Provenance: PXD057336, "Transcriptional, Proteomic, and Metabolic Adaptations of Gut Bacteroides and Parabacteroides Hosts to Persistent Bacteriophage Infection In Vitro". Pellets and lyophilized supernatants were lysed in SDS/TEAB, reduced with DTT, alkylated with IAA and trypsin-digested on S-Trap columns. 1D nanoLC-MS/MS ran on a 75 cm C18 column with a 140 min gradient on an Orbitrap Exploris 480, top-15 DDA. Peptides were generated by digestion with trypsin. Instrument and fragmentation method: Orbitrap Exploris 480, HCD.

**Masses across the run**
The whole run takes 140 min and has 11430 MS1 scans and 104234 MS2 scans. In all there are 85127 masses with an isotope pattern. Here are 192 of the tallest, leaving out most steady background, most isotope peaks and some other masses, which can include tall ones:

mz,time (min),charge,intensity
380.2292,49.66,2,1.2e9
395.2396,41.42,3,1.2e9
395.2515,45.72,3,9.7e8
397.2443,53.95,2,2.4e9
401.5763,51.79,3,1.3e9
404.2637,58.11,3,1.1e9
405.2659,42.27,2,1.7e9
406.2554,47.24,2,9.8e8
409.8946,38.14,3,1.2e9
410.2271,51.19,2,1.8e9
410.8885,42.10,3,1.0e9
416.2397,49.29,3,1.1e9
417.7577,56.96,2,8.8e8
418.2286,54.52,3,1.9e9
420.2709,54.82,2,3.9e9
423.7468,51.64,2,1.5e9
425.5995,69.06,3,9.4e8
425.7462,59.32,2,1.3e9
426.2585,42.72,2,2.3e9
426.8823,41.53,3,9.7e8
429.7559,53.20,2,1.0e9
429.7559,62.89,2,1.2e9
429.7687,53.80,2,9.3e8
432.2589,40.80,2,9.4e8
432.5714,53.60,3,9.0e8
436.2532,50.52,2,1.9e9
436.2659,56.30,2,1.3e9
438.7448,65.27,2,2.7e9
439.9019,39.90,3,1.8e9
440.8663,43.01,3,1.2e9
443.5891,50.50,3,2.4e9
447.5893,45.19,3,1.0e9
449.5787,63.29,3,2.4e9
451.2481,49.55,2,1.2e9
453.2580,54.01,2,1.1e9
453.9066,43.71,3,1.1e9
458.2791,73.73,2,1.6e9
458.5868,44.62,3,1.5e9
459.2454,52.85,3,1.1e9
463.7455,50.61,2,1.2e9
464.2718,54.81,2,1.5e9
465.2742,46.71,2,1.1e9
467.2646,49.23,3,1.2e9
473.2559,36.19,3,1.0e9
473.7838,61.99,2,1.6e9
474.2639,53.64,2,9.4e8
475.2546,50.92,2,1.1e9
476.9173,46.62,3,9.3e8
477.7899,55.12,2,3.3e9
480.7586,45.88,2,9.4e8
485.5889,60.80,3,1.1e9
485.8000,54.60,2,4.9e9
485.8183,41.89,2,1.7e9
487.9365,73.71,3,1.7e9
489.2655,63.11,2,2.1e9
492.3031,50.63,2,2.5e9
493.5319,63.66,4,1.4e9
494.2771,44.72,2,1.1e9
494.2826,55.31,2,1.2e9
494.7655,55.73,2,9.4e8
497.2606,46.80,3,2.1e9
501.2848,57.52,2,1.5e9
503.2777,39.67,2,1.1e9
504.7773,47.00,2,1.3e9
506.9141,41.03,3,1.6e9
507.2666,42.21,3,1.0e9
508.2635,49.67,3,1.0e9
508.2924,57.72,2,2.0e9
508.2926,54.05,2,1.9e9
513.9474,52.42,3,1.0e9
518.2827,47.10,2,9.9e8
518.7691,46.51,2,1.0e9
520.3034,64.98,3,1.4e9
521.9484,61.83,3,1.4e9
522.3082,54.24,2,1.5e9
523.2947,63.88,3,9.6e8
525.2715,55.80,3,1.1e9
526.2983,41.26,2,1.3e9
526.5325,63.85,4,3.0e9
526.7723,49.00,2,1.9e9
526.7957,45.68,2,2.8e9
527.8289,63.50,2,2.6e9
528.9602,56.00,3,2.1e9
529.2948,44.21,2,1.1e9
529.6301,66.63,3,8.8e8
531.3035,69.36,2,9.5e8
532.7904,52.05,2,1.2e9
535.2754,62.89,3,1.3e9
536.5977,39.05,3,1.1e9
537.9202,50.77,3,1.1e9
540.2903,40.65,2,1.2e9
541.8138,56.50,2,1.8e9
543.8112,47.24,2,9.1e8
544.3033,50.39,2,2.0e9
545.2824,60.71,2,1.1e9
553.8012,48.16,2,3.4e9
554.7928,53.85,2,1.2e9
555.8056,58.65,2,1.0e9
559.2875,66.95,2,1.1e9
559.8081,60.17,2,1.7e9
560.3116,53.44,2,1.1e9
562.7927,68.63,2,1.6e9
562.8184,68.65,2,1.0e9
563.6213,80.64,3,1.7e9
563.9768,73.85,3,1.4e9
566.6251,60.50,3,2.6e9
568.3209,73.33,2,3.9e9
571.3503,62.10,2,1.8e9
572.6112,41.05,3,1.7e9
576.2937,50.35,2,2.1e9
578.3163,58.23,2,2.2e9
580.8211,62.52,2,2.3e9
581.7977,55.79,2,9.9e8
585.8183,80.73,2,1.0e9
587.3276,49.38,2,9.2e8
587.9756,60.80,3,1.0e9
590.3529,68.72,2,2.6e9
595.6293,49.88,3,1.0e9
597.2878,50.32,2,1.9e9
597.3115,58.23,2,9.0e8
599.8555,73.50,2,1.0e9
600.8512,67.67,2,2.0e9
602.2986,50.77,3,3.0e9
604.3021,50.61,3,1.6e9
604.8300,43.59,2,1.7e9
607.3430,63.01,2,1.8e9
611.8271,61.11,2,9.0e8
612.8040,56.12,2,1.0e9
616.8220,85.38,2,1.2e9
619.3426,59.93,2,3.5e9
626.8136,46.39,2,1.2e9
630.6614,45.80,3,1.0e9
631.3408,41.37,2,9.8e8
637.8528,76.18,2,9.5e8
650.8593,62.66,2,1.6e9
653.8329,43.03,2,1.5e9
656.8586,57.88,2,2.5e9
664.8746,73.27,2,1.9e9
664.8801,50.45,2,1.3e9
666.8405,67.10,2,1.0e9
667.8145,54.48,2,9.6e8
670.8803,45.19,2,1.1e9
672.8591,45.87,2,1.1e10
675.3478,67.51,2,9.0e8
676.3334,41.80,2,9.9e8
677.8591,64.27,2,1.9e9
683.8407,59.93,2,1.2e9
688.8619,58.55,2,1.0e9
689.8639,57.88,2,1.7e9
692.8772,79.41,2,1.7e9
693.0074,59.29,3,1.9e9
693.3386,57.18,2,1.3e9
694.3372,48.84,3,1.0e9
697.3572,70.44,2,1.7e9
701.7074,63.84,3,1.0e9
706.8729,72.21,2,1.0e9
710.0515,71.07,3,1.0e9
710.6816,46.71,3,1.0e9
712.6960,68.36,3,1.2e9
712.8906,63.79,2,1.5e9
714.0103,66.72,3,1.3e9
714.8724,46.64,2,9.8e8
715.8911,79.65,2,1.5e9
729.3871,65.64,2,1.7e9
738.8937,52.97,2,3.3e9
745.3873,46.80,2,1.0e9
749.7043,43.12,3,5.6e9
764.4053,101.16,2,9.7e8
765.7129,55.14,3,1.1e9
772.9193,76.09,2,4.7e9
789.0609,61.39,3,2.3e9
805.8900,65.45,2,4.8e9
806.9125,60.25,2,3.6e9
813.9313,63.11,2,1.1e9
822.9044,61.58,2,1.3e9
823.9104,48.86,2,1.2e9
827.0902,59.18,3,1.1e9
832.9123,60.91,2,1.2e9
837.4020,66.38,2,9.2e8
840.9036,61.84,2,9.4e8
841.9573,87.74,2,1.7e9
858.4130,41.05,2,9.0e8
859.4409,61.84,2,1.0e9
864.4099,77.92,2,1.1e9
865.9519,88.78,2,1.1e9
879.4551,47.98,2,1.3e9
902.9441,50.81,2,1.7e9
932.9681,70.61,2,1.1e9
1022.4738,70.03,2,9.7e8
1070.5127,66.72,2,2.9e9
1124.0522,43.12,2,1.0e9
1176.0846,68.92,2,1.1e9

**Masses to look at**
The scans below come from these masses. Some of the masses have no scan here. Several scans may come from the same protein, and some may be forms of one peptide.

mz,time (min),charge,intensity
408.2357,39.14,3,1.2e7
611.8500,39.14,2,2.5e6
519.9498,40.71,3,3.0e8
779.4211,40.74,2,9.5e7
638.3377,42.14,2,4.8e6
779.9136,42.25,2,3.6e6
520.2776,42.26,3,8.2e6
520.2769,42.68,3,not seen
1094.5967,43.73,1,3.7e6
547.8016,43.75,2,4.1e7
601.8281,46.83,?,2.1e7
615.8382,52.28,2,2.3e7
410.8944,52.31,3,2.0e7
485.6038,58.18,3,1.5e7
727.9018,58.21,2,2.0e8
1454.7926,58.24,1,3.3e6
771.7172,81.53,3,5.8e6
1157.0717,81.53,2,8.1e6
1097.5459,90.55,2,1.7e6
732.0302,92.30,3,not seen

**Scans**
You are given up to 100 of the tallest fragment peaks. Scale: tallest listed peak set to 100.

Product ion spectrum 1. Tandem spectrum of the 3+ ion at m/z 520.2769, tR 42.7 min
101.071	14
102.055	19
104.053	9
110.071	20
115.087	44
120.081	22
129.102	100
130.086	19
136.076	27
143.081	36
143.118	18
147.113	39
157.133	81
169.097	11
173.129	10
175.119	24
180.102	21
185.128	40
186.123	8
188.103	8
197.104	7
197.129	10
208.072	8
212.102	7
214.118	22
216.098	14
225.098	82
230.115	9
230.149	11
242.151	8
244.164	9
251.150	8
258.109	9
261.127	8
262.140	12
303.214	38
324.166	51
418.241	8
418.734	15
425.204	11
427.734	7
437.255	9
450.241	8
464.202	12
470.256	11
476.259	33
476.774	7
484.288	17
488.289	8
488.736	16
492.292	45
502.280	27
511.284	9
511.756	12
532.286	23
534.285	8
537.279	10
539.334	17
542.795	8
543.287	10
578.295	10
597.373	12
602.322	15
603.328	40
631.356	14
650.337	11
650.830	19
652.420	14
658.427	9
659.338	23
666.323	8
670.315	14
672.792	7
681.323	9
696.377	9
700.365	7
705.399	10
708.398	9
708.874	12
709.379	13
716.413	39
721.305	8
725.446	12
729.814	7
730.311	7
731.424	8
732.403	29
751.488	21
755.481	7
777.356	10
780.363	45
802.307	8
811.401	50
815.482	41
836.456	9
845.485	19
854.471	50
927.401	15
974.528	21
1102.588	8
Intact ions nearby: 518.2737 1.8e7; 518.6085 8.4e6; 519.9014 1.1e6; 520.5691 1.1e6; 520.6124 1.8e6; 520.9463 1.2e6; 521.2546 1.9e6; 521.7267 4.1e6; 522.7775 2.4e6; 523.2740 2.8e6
Top hit: AAVNTQELTVNN(deam)KR, 0.98
Marked peaks: 175.119 is y1, 303.214 is y2, 418.241 is y3, 532.286 is y4, 631.356 is y5, 732.403 is y6, 845.485 is y7, 974.528 is y8, 1102.588 is y9, 602.322 is y10^2, 659.338 is y11^2, 708.874 is y12^2, 143.081 is b2, 242.151 is b3, 542.795 is y9-18^2, 543.287 is y9-17^2, 650.337 is y11-18^2, 650.830 is y11-17^2, 700.365 is y12-17^2, 115.087 is a2, 101.071 is Q immonium, 102.055 is E immonium, 709.379 is y12^2 13C

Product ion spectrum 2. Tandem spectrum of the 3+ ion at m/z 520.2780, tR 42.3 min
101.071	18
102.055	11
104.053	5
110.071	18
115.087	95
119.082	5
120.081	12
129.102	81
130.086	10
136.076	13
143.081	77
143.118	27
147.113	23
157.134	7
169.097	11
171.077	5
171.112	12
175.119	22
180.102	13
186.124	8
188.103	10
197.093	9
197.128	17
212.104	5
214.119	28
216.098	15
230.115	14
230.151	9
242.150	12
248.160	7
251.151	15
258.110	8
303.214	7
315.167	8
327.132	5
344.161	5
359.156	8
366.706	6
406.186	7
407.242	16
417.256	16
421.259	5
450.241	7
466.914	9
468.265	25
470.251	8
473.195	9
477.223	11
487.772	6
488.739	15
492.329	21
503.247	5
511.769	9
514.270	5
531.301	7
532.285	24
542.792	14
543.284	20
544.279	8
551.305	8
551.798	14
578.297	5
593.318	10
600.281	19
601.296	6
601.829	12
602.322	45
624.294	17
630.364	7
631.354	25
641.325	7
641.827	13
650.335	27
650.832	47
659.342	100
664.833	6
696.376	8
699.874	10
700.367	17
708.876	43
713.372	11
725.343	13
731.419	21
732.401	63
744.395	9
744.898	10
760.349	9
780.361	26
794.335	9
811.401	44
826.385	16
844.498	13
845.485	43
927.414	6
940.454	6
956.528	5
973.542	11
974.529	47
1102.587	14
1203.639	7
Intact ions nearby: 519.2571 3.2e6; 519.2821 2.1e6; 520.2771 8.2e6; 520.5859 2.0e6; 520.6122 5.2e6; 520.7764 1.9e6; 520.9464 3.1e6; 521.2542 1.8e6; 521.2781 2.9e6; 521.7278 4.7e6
The same precursor as scan 1 and at about the same time. A modification may sit on another residue here, which would move the fragments between the two sites. Shared peaks include that scan's y5, y6, y7, y8, y9, y10^2, y11^2 and y12^2.
Top hit: AAVNTQELTVN(deam)NKR, 0.90
Marked peaks: 175.119 is y1, 303.214 is y2, 417.256 is y3, 532.285 is y4, 631.354 is y5, 732.401 is y6, 366.706 is y6^2, 845.485 is y7, 974.529 is y8, 487.772 is y8^2, 1102.587 is y9, 551.798 is y9^2, 1203.639 is y10, 602.322 is y10^2, 659.342 is y11^2, 708.876 is y12^2, 744.395 is y13^2, 143.081 is b2, 242.150 is b3, 542.792 is y9-18^2, 543.284 is y9-17^2, 593.318 is y10-18^2, 650.335 is y11-18^2, 650.832 is y11-17^2, 699.874 is y12-18^2, 700.367 is y12-17^2, 115.087 is a2, 514.270 is parent-18^3, 143.118 is AV-28 internal, 171.112 is AV internal, 186.124 is VN-28 internal, 188.103 is NT-28 internal, 212.104 is TQ-18 internal, 214.119 is VN internal, 216.098 is NT internal, 230.115 is TQ internal, 258.110 is QE internal, 315.167 is VNT internal, 359.156 is TQE internal, 101.071 is Q immonium, 102.055 is E immonium, 744.898 is y13^2 13C

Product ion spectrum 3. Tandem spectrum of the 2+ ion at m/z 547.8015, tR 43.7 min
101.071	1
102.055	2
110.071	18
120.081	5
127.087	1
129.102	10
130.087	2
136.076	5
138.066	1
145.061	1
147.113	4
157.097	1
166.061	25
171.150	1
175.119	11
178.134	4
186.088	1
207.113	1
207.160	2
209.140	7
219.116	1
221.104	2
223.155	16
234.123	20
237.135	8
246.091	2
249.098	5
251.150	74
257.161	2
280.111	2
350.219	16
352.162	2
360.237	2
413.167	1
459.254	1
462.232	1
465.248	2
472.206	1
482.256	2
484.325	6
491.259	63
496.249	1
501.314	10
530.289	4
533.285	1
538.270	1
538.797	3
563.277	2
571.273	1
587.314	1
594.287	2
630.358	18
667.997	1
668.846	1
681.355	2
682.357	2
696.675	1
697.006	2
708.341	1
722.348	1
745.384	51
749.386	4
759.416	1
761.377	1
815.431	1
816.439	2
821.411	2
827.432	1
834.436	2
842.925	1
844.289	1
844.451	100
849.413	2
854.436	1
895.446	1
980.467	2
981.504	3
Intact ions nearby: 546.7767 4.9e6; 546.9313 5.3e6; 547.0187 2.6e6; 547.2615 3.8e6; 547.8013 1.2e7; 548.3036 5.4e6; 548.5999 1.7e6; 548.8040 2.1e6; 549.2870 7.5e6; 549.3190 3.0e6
Top hit: LHVDEGAVVR, 0.99
Marked peaks: 175.119 is y1, 501.314 is y5, 630.358 is y6, 745.384 is y7, 844.451 is y8, 981.504 is y9, 491.259 is y9^2, 251.150 is b2, 350.219 is b3, 465.248 is b4, 594.287 is b5, 722.348 is b7, 821.411 is b8, 257.161 is y2-17, 827.432 is y8-17, 482.256 is y9-18^2, 223.155 is a2, 538.797 is parent-18^2, 209.140 is HV-28 internal, 237.135 is HV internal, 352.162 is HVD internal, 102.055 is E immonium, 110.071 is H immonium

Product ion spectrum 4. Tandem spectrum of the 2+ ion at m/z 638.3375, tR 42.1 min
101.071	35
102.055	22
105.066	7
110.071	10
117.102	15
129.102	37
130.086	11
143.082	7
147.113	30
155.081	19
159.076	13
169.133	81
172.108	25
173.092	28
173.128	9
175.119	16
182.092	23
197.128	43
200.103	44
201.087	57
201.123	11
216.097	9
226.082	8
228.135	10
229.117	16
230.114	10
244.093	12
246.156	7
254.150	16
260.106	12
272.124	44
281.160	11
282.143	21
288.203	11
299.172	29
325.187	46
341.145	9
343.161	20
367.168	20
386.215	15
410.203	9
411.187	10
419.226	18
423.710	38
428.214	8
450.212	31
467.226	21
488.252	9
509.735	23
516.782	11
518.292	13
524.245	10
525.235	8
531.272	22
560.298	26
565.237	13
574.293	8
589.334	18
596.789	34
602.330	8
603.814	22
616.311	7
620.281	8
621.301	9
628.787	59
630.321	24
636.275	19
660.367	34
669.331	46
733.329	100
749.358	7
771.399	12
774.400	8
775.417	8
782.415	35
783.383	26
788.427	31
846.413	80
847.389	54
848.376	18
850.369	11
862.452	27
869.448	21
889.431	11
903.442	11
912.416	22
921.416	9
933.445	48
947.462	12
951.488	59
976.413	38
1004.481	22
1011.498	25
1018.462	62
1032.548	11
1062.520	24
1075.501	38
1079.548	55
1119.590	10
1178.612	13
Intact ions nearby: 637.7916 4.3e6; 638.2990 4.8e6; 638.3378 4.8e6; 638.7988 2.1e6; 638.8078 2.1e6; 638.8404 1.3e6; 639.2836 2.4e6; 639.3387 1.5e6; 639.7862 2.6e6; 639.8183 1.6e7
Top hit: PVQYQAAVNSAK, 0.99
Marked peaks: 147.113 is y1, 419.226 is y4, 518.292 is y5, 589.334 is y6, 660.367 is y7, 788.427 is y8, 951.488 is y9, 1079.548 is y10, 1178.612 is y11, 197.128 is b2, 325.187 is b3, 488.252 is b4, 616.311 is b5, 129.102 is y1-18, 130.086 is y1-17, 201.123 is y2-17, 771.399 is y8-17, 1062.520 is y10-17, 531.272 is y10-18^2, 669.331 is b6-18, 169.133 is a2, 101.071 is Q immonium

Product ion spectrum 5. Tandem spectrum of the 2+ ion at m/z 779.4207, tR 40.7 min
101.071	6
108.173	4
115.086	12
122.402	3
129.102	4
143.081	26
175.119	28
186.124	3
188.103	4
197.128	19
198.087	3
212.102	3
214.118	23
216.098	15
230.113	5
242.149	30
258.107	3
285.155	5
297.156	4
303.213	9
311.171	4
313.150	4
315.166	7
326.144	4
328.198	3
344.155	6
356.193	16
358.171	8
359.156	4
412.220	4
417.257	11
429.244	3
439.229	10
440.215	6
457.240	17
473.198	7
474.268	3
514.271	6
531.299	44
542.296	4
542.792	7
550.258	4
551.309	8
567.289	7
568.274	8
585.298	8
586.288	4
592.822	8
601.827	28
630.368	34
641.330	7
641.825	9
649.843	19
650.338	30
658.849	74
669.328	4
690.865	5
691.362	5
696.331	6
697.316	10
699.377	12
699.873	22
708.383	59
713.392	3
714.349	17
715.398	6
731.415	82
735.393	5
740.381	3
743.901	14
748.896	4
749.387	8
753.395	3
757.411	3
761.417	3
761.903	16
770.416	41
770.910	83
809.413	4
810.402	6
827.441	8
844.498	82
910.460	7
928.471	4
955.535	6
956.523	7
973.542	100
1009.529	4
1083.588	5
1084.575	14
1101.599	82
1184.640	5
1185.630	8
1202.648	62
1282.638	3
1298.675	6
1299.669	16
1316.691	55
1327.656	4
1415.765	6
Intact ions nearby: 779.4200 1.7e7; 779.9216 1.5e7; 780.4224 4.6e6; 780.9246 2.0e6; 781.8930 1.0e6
Relative to scan 1, this peptide measures about 0.98 Da lighter. Recurring here: scan 1's b2, b3, y1 and y2. Moved by the same mass: that scan's y3 to 417.257, y4 to 531.299, y5 to 630.368, y6 to 731.415, y7 to 844.498.
Top hit: AAVNTQELTVNNKR, 0.99
Marked peaks: 175.119 is y1, 303.213 is y2, 417.257 is y3, 531.299 is y4, 630.368 is y5, 731.415 is y6, 844.498 is y7, 973.542 is y8, 1101.599 is y9, 551.309 is y9^2, 1202.648 is y10, 601.827 is y10^2, 1316.691 is y11, 658.849 is y11^2, 1415.765 is y12, 708.383 is y12^2, 743.901 is y13^2, 143.081 is b2, 242.149 is b3, 356.193 is b4, 457.240 is b5, 585.298 is b6, 928.471 is b9, 514.271 is y4-17, 955.535 is y8-18, 956.523 is y8-17, 1083.588 is y9-18, 1084.575 is y9-17, 542.296 is y9-18^2, 542.792 is y9-17^2, 1184.640 is y10-18, 1185.630 is y10-17, 592.822 is y10-18^2, 1298.675 is y11-18, 1299.669 is y11-17, 649.843 is y11-18^2, 650.338 is y11-17^2, 699.377 is y12-18^2, 699.873 is y12-17^2, 735.393 is y13-17^2, 439.229 is b5-18, 440.215 is b5-17, 567.289 is b6-18, 568.274 is b6-17, 696.331 is b7-18, 697.316 is b7-17, 809.413 is b8-18, 810.402 is b8-17, 910.460 is b9-18, 1009.529 is b10-18, 115.086 is a2, 328.198 is a4, 429.244 is a5, 770.416 is parent-18^2, 770.910 is parent-17^2, 186.124 is VN-28 internal, 188.103 is NT-28 internal, 198.087 is NT-18 internal, 212.102 is TQ-18 internal, 214.118 is VN internal, 216.098 is NT internal, 230.113 is TQ internal, 258.107 is QE internal, 285.155 is AVN internal, 297.156 is VNT-18 internal, 315.166 is VNT internal, 326.144 is NTQ-18 internal, 344.155 is NTQ internal, 359.156 is TQE internal, 473.198 is NTQE internal, 101.071 is Q immonium

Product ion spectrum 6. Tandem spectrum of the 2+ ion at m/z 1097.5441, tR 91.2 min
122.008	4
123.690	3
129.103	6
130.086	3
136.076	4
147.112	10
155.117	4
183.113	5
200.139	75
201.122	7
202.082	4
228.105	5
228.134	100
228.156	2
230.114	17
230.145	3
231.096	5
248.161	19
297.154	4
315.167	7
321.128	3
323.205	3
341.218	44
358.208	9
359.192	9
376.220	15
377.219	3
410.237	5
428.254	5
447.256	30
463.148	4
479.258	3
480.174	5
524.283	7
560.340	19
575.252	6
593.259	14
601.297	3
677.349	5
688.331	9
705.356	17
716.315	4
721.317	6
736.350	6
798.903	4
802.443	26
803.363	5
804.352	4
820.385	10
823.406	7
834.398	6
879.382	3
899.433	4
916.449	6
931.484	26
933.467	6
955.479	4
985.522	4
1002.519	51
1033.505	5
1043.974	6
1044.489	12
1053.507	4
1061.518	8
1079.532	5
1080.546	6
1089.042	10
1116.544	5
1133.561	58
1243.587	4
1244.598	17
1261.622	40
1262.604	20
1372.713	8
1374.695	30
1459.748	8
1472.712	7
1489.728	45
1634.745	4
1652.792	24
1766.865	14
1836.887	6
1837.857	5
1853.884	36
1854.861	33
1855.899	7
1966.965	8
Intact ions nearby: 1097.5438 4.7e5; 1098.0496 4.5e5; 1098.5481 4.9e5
Top hit: NIISNYDLQMAENQLAQTK, 0.99
Marked peaks: 147.112 is y1, 248.161 is y2, 376.220 is y3, 447.256 is y4, 560.340 is y5, 802.443 is y7, 931.484 is y8, 1002.519 is y9, 1133.561 is y10, 1261.622 is y11, 1374.695 is y12, 1489.728 is y13, 1652.792 is y14, 1853.884 is y16, 1966.965 is y17, 228.134 is b2, 341.218 is b3, 428.254 is b4, 705.356 is b6, 820.385 is b7, 933.467 is b8, 1061.518 is b9, 1634.745 is b14, 129.103 is y1-18, 130.086 is y1-17, 358.208 is y3-18, 359.192 is y3-17, 1116.544 is y10-17, 1244.598 is y11-17, 1472.712 is y13-17, 323.205 is b3-18, 410.237 is b4-18, 524.283 is b5-18, 688.331 is b6-17, 803.363 is b7-17, 916.449 is b8-17, 1044.489 is b9-17, 200.139 is a2, 183.113 is IS-18 internal, 201.122 is IS internal, 202.082 is SN internal, 230.114 is QT internal, 297.154 is ISN-18 internal, 315.167 is ISN internal, 480.174 is SNYD internal, 136.076 is Y immonium

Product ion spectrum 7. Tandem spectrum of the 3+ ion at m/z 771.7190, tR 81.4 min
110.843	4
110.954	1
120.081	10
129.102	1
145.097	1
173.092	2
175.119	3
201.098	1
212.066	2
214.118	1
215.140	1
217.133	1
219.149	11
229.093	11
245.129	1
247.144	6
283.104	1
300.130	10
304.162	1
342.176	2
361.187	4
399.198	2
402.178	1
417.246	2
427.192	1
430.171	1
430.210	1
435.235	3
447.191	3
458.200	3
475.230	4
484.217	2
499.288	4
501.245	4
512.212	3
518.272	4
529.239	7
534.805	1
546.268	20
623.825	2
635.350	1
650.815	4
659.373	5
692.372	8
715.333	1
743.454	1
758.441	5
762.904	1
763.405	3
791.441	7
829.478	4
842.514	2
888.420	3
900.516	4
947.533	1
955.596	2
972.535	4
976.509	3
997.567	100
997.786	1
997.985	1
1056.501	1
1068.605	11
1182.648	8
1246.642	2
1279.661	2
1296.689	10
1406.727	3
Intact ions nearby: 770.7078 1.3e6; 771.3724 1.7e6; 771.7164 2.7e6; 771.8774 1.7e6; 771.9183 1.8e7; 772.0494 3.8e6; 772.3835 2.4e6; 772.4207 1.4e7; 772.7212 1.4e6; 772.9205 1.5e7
Top hit: NNLSYTSVTSPSDGVVGSIPYR, 0.90
Marked peaks: 175.119 is y1, 435.235 is y3, 635.350 is y5, 692.372 is y6, 791.441 is y7, 947.533 is y9, 1246.642 is y12, 623.825 is y12^2, 229.093 is b2, 342.176 is b3, 212.066 is b2-17, 201.098 is a2
Apparently also in the isolation window: FVNNAPAAVLELER [z=2] - 247.144 is b2, 304.162 is y2, 361.187 is b3, 417.246 is y3, 475.230 is b4, 546.268 is b5, 659.373 is y5, 758.441 is y6, 829.478 is y7, 900.516 is y8, 997.567 is y9, 1068.605 is y10, 1182.648 is y11, 1296.689 is y12

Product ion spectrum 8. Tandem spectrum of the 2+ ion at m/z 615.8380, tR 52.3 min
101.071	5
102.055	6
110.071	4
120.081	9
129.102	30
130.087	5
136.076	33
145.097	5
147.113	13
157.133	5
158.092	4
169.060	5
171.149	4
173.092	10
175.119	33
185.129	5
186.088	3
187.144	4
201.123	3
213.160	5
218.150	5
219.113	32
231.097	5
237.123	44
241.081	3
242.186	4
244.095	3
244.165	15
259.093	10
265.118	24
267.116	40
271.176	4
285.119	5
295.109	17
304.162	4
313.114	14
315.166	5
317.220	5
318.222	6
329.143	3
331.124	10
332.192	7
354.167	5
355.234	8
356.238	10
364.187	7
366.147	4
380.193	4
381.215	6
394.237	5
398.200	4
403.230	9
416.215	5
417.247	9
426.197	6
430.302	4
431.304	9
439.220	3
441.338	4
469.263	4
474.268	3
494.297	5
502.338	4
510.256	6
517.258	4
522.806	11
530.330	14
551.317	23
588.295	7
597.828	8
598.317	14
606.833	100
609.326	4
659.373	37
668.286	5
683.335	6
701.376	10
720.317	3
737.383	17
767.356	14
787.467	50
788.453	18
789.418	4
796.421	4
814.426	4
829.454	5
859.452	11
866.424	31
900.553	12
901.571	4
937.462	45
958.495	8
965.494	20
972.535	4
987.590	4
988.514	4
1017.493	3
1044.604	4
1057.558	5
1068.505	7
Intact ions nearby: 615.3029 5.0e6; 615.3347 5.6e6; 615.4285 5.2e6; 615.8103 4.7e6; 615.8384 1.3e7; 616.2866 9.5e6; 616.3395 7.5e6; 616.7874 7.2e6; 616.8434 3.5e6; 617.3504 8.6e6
Top hit: EGGSIKEILER, 0.99
Marked peaks: 175.119 is y1, 304.162 is y2, 417.247 is y3, 530.330 is y4, 659.373 is y5, 787.467 is y6, 394.237 is y6^2, 900.553 is y7, 987.590 is y8, 494.297 is y8^2, 1044.604 is y9, 522.806 is y9^2, 551.317 is y10^2, 244.095 is b3, 331.124 is b4, 814.426 is b8, 158.092 is y1-17, 169.060 is b2-18, 313.114 is b4-18, 426.197 is b5-18, 683.335 is b7-18, 796.421 is b8-18, 102.055 is a1, 606.833 is parent-18^2, 315.166 is GGSI internal
Apparently also in the isolation window: YMAEGAVEYAK [z=2] - 147.113 is y1, 218.150 is y2, 295.109 is b2, 366.147 is b3, 381.215 is y3, 510.256 is y4, 609.326 is y5, 737.383 is y7, 866.424 is y8, 937.462 is y9, 1068.505 is y10

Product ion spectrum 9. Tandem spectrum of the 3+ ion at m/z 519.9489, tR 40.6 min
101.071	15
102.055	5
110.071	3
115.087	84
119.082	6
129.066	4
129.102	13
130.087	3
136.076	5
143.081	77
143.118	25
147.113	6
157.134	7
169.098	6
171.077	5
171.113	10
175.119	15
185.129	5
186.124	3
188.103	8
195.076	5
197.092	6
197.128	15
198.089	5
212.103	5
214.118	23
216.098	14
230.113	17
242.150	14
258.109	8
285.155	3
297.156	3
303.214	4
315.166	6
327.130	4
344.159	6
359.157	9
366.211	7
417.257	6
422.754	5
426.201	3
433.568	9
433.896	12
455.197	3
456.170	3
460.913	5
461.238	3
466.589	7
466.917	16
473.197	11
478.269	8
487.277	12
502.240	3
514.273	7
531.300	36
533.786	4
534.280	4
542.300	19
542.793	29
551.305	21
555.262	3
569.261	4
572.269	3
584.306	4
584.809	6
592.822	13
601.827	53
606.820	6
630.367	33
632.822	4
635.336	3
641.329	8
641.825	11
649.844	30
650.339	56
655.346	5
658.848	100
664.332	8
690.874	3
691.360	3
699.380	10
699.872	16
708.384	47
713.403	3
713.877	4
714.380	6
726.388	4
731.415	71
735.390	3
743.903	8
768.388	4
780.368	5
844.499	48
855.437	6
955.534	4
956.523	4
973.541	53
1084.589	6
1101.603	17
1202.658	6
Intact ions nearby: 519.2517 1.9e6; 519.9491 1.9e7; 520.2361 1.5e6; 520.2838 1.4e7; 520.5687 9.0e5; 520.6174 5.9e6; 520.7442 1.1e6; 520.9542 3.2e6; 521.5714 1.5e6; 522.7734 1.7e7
Same neutral mass as scan 5, at another charge and at about the same time. The peaks in common include that scan's y8, y9, y9^2, y10, y10^2, y11^2, y12^2 and y13^2.
Top hit: AAVNTQELTVNNKR, 0.99
Marked peaks: 175.119 is y1, 303.214 is y2, 417.257 is y3, 531.300 is y4, 630.367 is y5, 731.415 is y6, 366.211 is y6^2, 844.499 is y7, 422.754 is y7^2, 973.541 is y8, 487.277 is y8^2, 1101.603 is y9, 551.305 is y9^2, 1202.658 is y10, 601.827 is y10^2, 658.848 is y11^2, 708.384 is y12^2, 743.903 is y13^2, 143.081 is b2, 242.150 is b3, 713.403 is y6-18, 955.534 is y8-18, 956.523 is y8-17, 478.269 is y8-18^2, 542.300 is y9-18^2, 542.793 is y9-17^2, 592.822 is y10-18^2, 649.844 is y11-18^2, 650.339 is y11-17^2, 699.380 is y12-18^2, 699.872 is y12-17^2, 735.390 is y13-17^2, 115.087 is a2, 514.273 is parent-17^3, 143.118 is AV-28 internal, 171.113 is AV internal, 186.124 is VN-28 internal, 188.103 is NT-28 internal, 198.089 is NT-18 internal, 212.103 is TQ-18 internal, 214.118 is VN internal, 216.098 is NT internal, 230.113 is TQ internal, 258.109 is QE internal, 285.155 is AVN internal, 297.156 is VNT-18 internal, 315.166 is VNT internal, 344.159 is NTQ internal, 359.157 is TQE internal, 473.197 is NTQE internal, 101.071 is Q immonium, 102.055 is E immonium

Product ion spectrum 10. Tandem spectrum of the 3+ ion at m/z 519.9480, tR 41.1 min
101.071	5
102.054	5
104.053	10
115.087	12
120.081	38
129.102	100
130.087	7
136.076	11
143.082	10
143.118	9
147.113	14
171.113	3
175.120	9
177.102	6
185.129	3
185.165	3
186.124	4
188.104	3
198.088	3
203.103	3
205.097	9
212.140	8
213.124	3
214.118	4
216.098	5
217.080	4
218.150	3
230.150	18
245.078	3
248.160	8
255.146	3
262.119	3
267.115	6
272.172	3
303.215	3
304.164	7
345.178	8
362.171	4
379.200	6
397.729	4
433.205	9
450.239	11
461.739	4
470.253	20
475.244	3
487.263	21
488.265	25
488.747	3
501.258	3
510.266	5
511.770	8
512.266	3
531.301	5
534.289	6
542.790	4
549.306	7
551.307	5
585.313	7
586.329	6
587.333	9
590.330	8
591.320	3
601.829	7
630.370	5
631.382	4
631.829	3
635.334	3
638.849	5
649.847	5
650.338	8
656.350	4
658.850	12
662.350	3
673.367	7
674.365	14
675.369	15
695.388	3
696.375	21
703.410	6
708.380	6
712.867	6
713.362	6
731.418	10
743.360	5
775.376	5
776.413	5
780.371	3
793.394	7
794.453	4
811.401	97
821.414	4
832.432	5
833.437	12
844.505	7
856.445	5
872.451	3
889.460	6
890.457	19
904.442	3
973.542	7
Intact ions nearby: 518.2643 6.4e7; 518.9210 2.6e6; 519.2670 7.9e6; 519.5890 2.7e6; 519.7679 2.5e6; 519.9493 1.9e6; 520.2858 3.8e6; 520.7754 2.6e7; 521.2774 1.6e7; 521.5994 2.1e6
The same precursor as scan 9 and at about the same time. Recurring here: scan 9's y5, y6, y7, y8, y9^2, y10^2, y11^2 and y12^2.
Top hit: AAVNTQELTVNNKR, 0.90
Marked peaks: 175.120 is y1, 303.215 is y2, 531.301 is y4, 630.370 is y5, 731.418 is y6, 844.505 is y7, 973.542 is y8, 551.307 is y9^2, 601.829 is y10^2, 658.850 is y11^2, 708.380 is y12^2, 143.082 is b2, 542.790 is y9-17^2, 649.847 is y11-18^2, 650.338 is y11-17^2, 115.087 is a2, 101.071 is Q immonium, 102.054 is E immonium
Apparently also in the isolation window: TKDFVAMTK [z=2] - 147.113 is y1, 230.150 is b2, 248.160 is y2, 345.178 is b3, 379.200 is y3, 450.239 is y4, 549.306 is y5, 662.350 is b6, 696.375 is y6, 793.394 is b7, 811.401 is y7

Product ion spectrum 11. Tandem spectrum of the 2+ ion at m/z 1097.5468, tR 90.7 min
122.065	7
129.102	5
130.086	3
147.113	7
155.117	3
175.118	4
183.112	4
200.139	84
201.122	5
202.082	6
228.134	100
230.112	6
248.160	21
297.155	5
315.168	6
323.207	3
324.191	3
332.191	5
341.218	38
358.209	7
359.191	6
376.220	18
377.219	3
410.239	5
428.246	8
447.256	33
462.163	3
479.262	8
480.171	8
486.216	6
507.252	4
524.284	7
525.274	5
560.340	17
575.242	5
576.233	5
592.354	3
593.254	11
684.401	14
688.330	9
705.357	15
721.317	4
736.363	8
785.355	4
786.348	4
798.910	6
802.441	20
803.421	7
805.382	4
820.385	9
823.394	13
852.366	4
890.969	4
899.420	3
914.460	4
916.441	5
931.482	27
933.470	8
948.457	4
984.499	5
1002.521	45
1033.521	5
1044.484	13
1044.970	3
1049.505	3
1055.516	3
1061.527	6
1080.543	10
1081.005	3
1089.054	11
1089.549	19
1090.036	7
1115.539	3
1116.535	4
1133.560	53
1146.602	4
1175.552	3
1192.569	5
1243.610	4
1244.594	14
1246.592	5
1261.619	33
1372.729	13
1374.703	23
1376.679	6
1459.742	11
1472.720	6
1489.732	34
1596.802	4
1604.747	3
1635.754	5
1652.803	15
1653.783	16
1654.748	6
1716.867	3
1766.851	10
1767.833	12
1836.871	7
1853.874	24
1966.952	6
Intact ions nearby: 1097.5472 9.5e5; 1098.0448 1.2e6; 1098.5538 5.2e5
Same precursor as scan 6 and at about the same time. Recurring here: scan 6's y9, y10, y11, y12, y13, y14, y16 and y17.
Top hit: NIISNYDLQMAENQLAQTK, 0.99
Marked peaks: 147.113 is y1, 248.160 is y2, 376.220 is y3, 447.256 is y4, 560.340 is y5, 802.441 is y7, 931.482 is y8, 1002.521 is y9, 1133.560 is y10, 1261.619 is y11, 1374.703 is y12, 1489.732 is y13, 1652.803 is y14, 1766.851 is y15, 1853.874 is y16, 1966.952 is y17, 228.134 is b2, 341.218 is b3, 428.246 is b4, 705.357 is b6, 820.385 is b7, 933.470 is b8, 1061.527 is b9, 1192.569 is b10, 129.102 is y1-18, 130.086 is y1-17, 358.209 is y3-18, 359.191 is y3-17, 914.460 is y8-17, 1116.535 is y10-17, 1243.610 is y11-18, 1244.594 is y11-17, 736.363 is y13-18^2, 1635.754 is y14-17, 323.207 is b3-18, 324.191 is b3-17, 410.239 is b4-18, 524.284 is b5-18, 688.330 is b6-17, 916.441 is b8-17, 200.139 is a2, 183.112 is IS-18 internal, 201.122 is IS internal, 202.082 is SN internal, 230.112 is QT internal, 297.155 is ISN-18 internal, 315.168 is ISN internal, 480.171 is SNYD internal
Apparently also in the isolation window: AIDDALHSPLLNNNDIFNAK [z=2] - 332.191 is y3, 479.262 is y4, 486.216 is b5, 823.394 is b8, 1049.505 is y9, 1372.729 is y12

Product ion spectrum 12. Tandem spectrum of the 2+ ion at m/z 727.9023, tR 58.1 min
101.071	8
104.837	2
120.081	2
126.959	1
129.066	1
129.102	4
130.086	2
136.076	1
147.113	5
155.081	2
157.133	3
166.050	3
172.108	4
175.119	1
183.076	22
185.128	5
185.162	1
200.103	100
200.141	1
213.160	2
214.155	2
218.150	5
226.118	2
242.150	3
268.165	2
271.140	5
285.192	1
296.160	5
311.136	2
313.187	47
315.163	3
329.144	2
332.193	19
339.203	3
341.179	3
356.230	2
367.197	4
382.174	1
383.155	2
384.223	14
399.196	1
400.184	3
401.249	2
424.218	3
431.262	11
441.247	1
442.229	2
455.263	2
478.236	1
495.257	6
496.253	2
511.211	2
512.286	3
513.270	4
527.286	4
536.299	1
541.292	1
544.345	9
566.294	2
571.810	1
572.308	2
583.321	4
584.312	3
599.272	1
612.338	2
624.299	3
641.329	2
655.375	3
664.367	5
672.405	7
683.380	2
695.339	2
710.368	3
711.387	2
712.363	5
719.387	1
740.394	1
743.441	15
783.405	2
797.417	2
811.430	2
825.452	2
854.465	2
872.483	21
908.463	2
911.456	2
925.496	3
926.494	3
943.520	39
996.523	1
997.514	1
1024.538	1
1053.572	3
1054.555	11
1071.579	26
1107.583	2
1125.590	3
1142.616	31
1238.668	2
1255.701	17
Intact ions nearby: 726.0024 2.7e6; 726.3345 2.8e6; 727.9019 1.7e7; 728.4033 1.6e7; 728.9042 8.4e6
Top hit: AQLAQAEAQLVNAK, 0.99
Marked peaks: 147.113 is y1, 218.150 is y2, 332.193 is y3, 431.262 is y4, 544.345 is y5, 672.405 is y6, 743.441 is y7, 872.483 is y8, 943.520 is y9, 1071.579 is y10, 1142.616 is y11, 571.810 is y11^2, 1255.701 is y12, 200.103 is b2, 313.187 is b3, 384.223 is b4, 512.286 is b5, 583.321 is b6, 712.363 is b7, 783.405 is b8, 911.456 is b9, 1024.538 is b10, 129.102 is y1-18, 130.086 is y1-17, 200.141 is y2-18, 315.163 is y3-17, 655.375 is y6-17, 854.465 is y8-18, 926.494 is y9-17, 1053.572 is y10-18, 1054.555 is y10-17, 527.286 is y10-18^2, 1125.590 is y11-17, 1238.668 is y12-17, 683.380 is y13-18^2, 183.076 is b2-17, 296.160 is b3-17, 367.197 is b4-17, 495.257 is b5-17, 566.294 is b6-17, 695.339 is b7-17, 172.108 is a2, 285.192 is a3, 356.230 is a4, 719.387 is parent-17^2, 157.133 is LA-28 internal, 185.128 is LA internal, 213.160 is LV internal, 214.155 is QL-28 internal, 242.150 is QL internal, 271.140 is AQA internal, 311.136 is QAE-18 internal, 329.144 is QAE internal, 400.184 is AQAE internal, 441.247 is QLAQ internal, 442.229 is EAQL internal, 455.263 is QLVN internal, 101.071 is Q immonium

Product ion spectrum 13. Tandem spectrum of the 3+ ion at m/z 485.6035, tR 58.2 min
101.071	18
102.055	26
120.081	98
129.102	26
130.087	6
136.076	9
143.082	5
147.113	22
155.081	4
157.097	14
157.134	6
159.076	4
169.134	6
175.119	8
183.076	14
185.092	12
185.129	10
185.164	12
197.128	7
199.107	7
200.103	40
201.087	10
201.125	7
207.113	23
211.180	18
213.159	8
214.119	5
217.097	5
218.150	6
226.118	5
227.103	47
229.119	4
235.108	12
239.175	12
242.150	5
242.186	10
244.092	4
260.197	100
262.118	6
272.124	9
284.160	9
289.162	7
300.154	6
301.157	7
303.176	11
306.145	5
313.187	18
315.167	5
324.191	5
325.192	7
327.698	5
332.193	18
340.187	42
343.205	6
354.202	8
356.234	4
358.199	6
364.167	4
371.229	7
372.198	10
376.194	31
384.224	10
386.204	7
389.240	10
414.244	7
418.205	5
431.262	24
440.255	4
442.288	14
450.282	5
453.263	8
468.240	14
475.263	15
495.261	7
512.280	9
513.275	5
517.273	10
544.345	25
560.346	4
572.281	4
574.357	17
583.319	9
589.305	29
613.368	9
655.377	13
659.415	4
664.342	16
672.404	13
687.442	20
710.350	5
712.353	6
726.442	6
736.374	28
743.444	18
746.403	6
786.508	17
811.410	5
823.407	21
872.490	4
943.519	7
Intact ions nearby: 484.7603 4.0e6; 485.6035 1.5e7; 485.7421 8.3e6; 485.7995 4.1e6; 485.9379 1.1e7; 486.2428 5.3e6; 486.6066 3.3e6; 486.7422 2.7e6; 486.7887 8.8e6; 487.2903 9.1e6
The same neutral mass as scan 12, in a different charge state and at about the same time. Recurring here: scan 12's y2, y3, y4, y5, y6, y7, y8 and y9.
Top hit: AQLAQAEAQLVNAK, 0.99
Marked peaks: 147.113 is y1, 218.150 is y2, 332.193 is y3, 431.262 is y4, 544.345 is y5, 672.404 is y6, 743.444 is y7, 872.490 is y8, 943.519 is y9, 200.103 is b2, 313.187 is b3, 384.224 is b4, 512.280 is b5, 583.319 is b6, 129.102 is y1-18, 130.087 is y1-17, 201.125 is y2-17, 315.167 is y3-17, 655.377 is y6-17, 183.076 is b2-17, 495.261 is b5-17, 272.124 is AEA internal, 101.071 is Q immonium, 102.055 is E immonium
Apparently also in the isolation window: TGFFVDQR [z=2] - 159.076 is b2, 175.119 is y1, 303.176 is y2, 306.145 is b3, 418.205 is y3, 517.273 is y4, 664.342 is y5, 811.410 is y6

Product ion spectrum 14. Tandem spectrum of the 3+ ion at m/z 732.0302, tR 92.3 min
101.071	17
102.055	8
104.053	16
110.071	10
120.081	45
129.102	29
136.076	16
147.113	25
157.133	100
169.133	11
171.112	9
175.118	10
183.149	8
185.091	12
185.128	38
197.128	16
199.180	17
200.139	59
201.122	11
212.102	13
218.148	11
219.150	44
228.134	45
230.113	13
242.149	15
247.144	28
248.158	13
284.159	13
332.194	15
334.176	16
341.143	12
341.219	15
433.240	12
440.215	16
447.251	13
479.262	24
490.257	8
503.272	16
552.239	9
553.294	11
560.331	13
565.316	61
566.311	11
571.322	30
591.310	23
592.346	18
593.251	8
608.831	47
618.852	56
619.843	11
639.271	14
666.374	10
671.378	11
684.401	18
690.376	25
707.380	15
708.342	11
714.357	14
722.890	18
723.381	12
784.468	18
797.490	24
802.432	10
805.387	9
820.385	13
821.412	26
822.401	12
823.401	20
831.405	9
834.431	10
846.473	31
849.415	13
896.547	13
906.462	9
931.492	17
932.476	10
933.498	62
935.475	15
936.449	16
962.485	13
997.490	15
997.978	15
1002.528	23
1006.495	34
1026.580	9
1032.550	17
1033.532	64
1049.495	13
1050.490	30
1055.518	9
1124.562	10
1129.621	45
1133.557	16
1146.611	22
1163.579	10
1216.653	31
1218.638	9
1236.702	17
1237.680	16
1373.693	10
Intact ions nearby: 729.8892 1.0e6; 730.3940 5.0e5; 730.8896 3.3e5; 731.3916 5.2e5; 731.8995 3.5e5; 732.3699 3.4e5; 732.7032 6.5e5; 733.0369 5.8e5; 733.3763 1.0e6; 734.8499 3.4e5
Same neutral mass as scan 6, at another charge. Recurring here: that scan's y1, y2, y4, y5, y7, y8, y9 and y10.
Top hit: NIISNYDLQMAENQLAQTK, 0.99
Marked peaks: 147.113 is y1, 248.158 is y2, 447.251 is y4, 560.331 is y5, 802.432 is y7, 931.492 is y8, 1002.528 is y9, 1133.557 is y10, 228.134 is b2, 341.219 is b3, 820.385 is b7, 129.102 is y1-18, 671.378 is y6-17, 200.139 is a2, 101.071 is Q immonium, 102.055 is E immonium, 104.053 is M immonium, 136.076 is Y immonium
Apparently also in the isolation window: FVSPVSGVVTSVER [z=2] - 175.118 is y1, 247.144 is b2, 334.176 is b3, 591.310 is y5, 690.376 is y6, 846.473 is y8, 933.498 is y9, 1129.621 is y11, 1216.653 is y12

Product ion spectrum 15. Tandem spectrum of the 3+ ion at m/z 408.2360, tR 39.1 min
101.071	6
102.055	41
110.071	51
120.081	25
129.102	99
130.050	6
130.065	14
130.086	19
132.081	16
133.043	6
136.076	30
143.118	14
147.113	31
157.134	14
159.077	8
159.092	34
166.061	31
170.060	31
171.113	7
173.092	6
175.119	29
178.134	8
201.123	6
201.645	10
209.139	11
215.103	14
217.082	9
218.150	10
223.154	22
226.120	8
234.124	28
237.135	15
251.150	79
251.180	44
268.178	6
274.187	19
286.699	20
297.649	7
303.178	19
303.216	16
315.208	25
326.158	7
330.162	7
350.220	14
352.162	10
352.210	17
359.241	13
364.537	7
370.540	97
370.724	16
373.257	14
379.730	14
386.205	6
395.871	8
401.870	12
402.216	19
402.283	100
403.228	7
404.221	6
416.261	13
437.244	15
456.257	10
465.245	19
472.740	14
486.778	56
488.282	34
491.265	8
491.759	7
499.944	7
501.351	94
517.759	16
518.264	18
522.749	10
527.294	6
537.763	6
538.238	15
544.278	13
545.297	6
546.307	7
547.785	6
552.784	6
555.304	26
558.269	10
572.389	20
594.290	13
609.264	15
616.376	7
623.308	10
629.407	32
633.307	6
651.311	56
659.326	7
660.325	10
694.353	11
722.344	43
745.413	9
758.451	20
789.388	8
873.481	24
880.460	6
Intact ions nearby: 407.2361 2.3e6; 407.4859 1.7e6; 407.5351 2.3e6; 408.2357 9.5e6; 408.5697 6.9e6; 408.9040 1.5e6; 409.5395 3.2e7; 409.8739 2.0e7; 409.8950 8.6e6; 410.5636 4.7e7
Against scan 3, this peptide measures about 128.10 Da heavier. Recurring here: that scan's b2, b3, b4, b5 and b7. Shifted by that mass, divided by the ion's charge: that scan's y1 to 303.216 (y2 here), y5 to 629.407 (y6 here), y6 to 758.451 (y7 here), y7 to 873.481 (y8 here), y9^2 to 555.304 (y10^2 here).
Top hit: LHVDEGAVVRK, 0.99
Marked peaks: 147.113 is y1, 303.216 is y2, 402.283 is y3, 201.645 is y3^2, 501.351 is y4, 251.180 is y4^2, 572.389 is y5, 286.699 is y5^2, 629.407 is y6, 315.208 is y6^2, 758.451 is y7, 379.730 is y7^2, 873.481 is y8, 437.244 is y8^2, 486.778 is y9^2, 555.304 is y10^2, 370.540 is y10^3, 251.150 is b2, 350.220 is b3, 465.245 is b4, 594.290 is b5, 297.649 is b5^2, 651.311 is b6, 326.158 is b6^2, 722.344 is b7, 129.102 is y1-18, 130.086 is y1-17, 370.724 is y7-18^2, 546.307 is y10-18^2, 633.307 is b6-18, 223.154 is a2, 694.353 is a7, 143.118 is AV-28 internal, 171.113 is AV internal, 209.139 is HV-28 internal, 215.103 is VD internal, 237.135 is HV internal, 352.162 is HVD internal, 102.055 is E immonium, 110.071 is H immonium

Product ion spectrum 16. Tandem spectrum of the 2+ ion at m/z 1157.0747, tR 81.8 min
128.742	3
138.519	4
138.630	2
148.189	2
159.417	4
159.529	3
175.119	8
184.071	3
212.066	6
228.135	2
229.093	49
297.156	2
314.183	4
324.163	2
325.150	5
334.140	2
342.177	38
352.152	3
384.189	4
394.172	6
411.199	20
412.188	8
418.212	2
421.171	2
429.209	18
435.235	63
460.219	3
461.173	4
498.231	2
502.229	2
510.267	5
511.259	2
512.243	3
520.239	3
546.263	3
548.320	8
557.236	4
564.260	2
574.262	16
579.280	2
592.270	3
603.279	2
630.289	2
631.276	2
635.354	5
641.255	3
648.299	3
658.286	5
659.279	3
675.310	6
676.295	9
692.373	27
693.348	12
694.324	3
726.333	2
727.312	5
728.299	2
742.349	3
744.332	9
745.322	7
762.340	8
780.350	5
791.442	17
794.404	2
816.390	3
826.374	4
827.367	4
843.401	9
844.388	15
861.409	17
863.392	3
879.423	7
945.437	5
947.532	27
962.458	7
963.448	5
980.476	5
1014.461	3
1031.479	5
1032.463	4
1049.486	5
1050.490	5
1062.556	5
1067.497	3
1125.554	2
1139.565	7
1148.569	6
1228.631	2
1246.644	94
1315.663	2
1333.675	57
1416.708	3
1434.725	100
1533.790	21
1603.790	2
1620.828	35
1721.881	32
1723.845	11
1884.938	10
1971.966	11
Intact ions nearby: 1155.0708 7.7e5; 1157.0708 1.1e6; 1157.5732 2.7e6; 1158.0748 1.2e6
Same neutral mass as scan 7, at another charge and at about the same time. Shared peaks include that scan's b3, y1, y3, y5, y6, y7, y9 and y12.
Top hit: NNLSYTSVTSPSDGVVGSIPYR, 0.99
Marked peaks: 175.119 is y1, 435.235 is y3, 548.320 is y4, 635.354 is y5, 692.373 is y6, 791.442 is y7, 947.532 is y9, 1062.556 is y10, 1246.644 is y12, 1333.675 is y13, 1434.725 is y14, 1533.790 is y15, 1620.828 is y16, 1721.881 is y17, 1884.938 is y18, 1971.966 is y19, 229.093 is b2, 342.177 is b3, 429.209 is b4, 592.270 is b5, 780.350 is b7, 879.423 is b8, 980.476 is b9, 1067.497 is b10, 418.212 is y3-17, 1228.631 is y12-18, 1315.663 is y13-18, 1416.708 is y14-18, 212.066 is b2-17, 324.163 is b3-18, 325.150 is b3-17, 411.199 is b4-18, 574.262 is b5-18, 675.310 is b6-18, 676.295 is b6-17, 762.340 is b7-18, 861.409 is b8-18, 962.458 is b9-18, 963.448 is b9-17, 1049.486 is b10-18, 314.183 is a3, 1148.569 is parent-17^2, 228.135 is NL internal, 334.140 is SYT-18 internal, 352.152 is SYT internal, 1050.490 is b10-18 13C

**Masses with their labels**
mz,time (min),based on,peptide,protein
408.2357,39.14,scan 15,LHVDEGAVVRK,Efflux RND transporter periplasmic adaptor subunit (A0A415A4J6)
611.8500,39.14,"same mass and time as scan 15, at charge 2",LHVDEGAVVRK,Efflux RND transporter periplasmic adaptor subunit (A0A415A4J6)
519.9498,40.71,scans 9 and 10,AAVNTQELTVNNKR,Efflux RND transporter periplasmic adaptor subunit (A0A415A4J6)
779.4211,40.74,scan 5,AAVNTQELTVNNKR,Efflux RND transporter periplasmic adaptor subunit (A0A415A4J6)
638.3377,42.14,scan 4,PVQYQAAVNSAK,Efflux RND transporter periplasmic adaptor subunit (A0A415A4J6)
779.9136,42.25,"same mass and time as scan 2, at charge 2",AAVNTQELTVN(deam)NKR,Efflux RND transporter periplasmic adaptor subunit (A0A415A4J6)
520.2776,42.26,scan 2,AAVNTQELTVN(deam)NKR,Efflux RND transporter periplasmic adaptor subunit (A0A415A4J6)
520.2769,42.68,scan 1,AAVNTQELTVNN(deam)KR,Efflux RND transporter periplasmic adaptor subunit (A0A415A4J6)
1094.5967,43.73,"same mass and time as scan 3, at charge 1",LHVDEGAVVR,Efflux RND transporter periplasmic adaptor subunit (A0A415A4J6)
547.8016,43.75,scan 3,LHVDEGAVVR,Efflux RND transporter periplasmic adaptor subunit (A0A415A4J6)
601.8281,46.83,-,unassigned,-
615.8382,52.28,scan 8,EGGSIKEILER,Efflux RND transporter periplasmic adaptor subunit (A0A415A4J6)
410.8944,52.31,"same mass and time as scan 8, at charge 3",EGGSIKEILER,Efflux RND transporter periplasmic adaptor subunit (A0A415A4J6)
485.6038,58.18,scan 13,AQLAQAEAQLVNAK,Efflux RND transporter periplasmic adaptor subunit (A0A415A4J6)
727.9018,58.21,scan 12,AQLAQAEAQLVNAK,Efflux RND transporter periplasmic adaptor subunit (A0A415A4J6)
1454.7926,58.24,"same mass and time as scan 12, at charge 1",AQLAQAEAQLVNAK,Efflux RND transporter periplasmic adaptor subunit (A0A415A4J6)
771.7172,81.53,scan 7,NNLSYTSVTSPSDGVVGSIPYR,Efflux RND transporter periplasmic adaptor subunit (A0A415A4J6)
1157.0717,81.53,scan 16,NNLSYTSVTSPSDGVVGSIPYR,Efflux RND transporter periplasmic adaptor subunit (A0A415A4J6)
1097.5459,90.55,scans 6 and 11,NIISNYDLQMAENQLAQTK,Efflux RND transporter periplasmic adaptor subunit (A0A415A4J6)
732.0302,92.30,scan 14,NIISNYDLQMAENQLAQTK,Efflux RND transporter periplasmic adaptor subunit (A0A415A4J6)

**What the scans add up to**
- Scans 1, 2, 3, 4, 5, 6, 7, 8, 9, 10, 11, 12, 13, 14, 15 and 16: 8 peptides of Efflux RND transporter periplasmic adaptor subunit (DWX27_01790, A0A415A4J6, Bacteroides intestinalis). These scans cover residues 69-79, 88-99, 107-120, 126-180 and 219-229 of its 390 residues.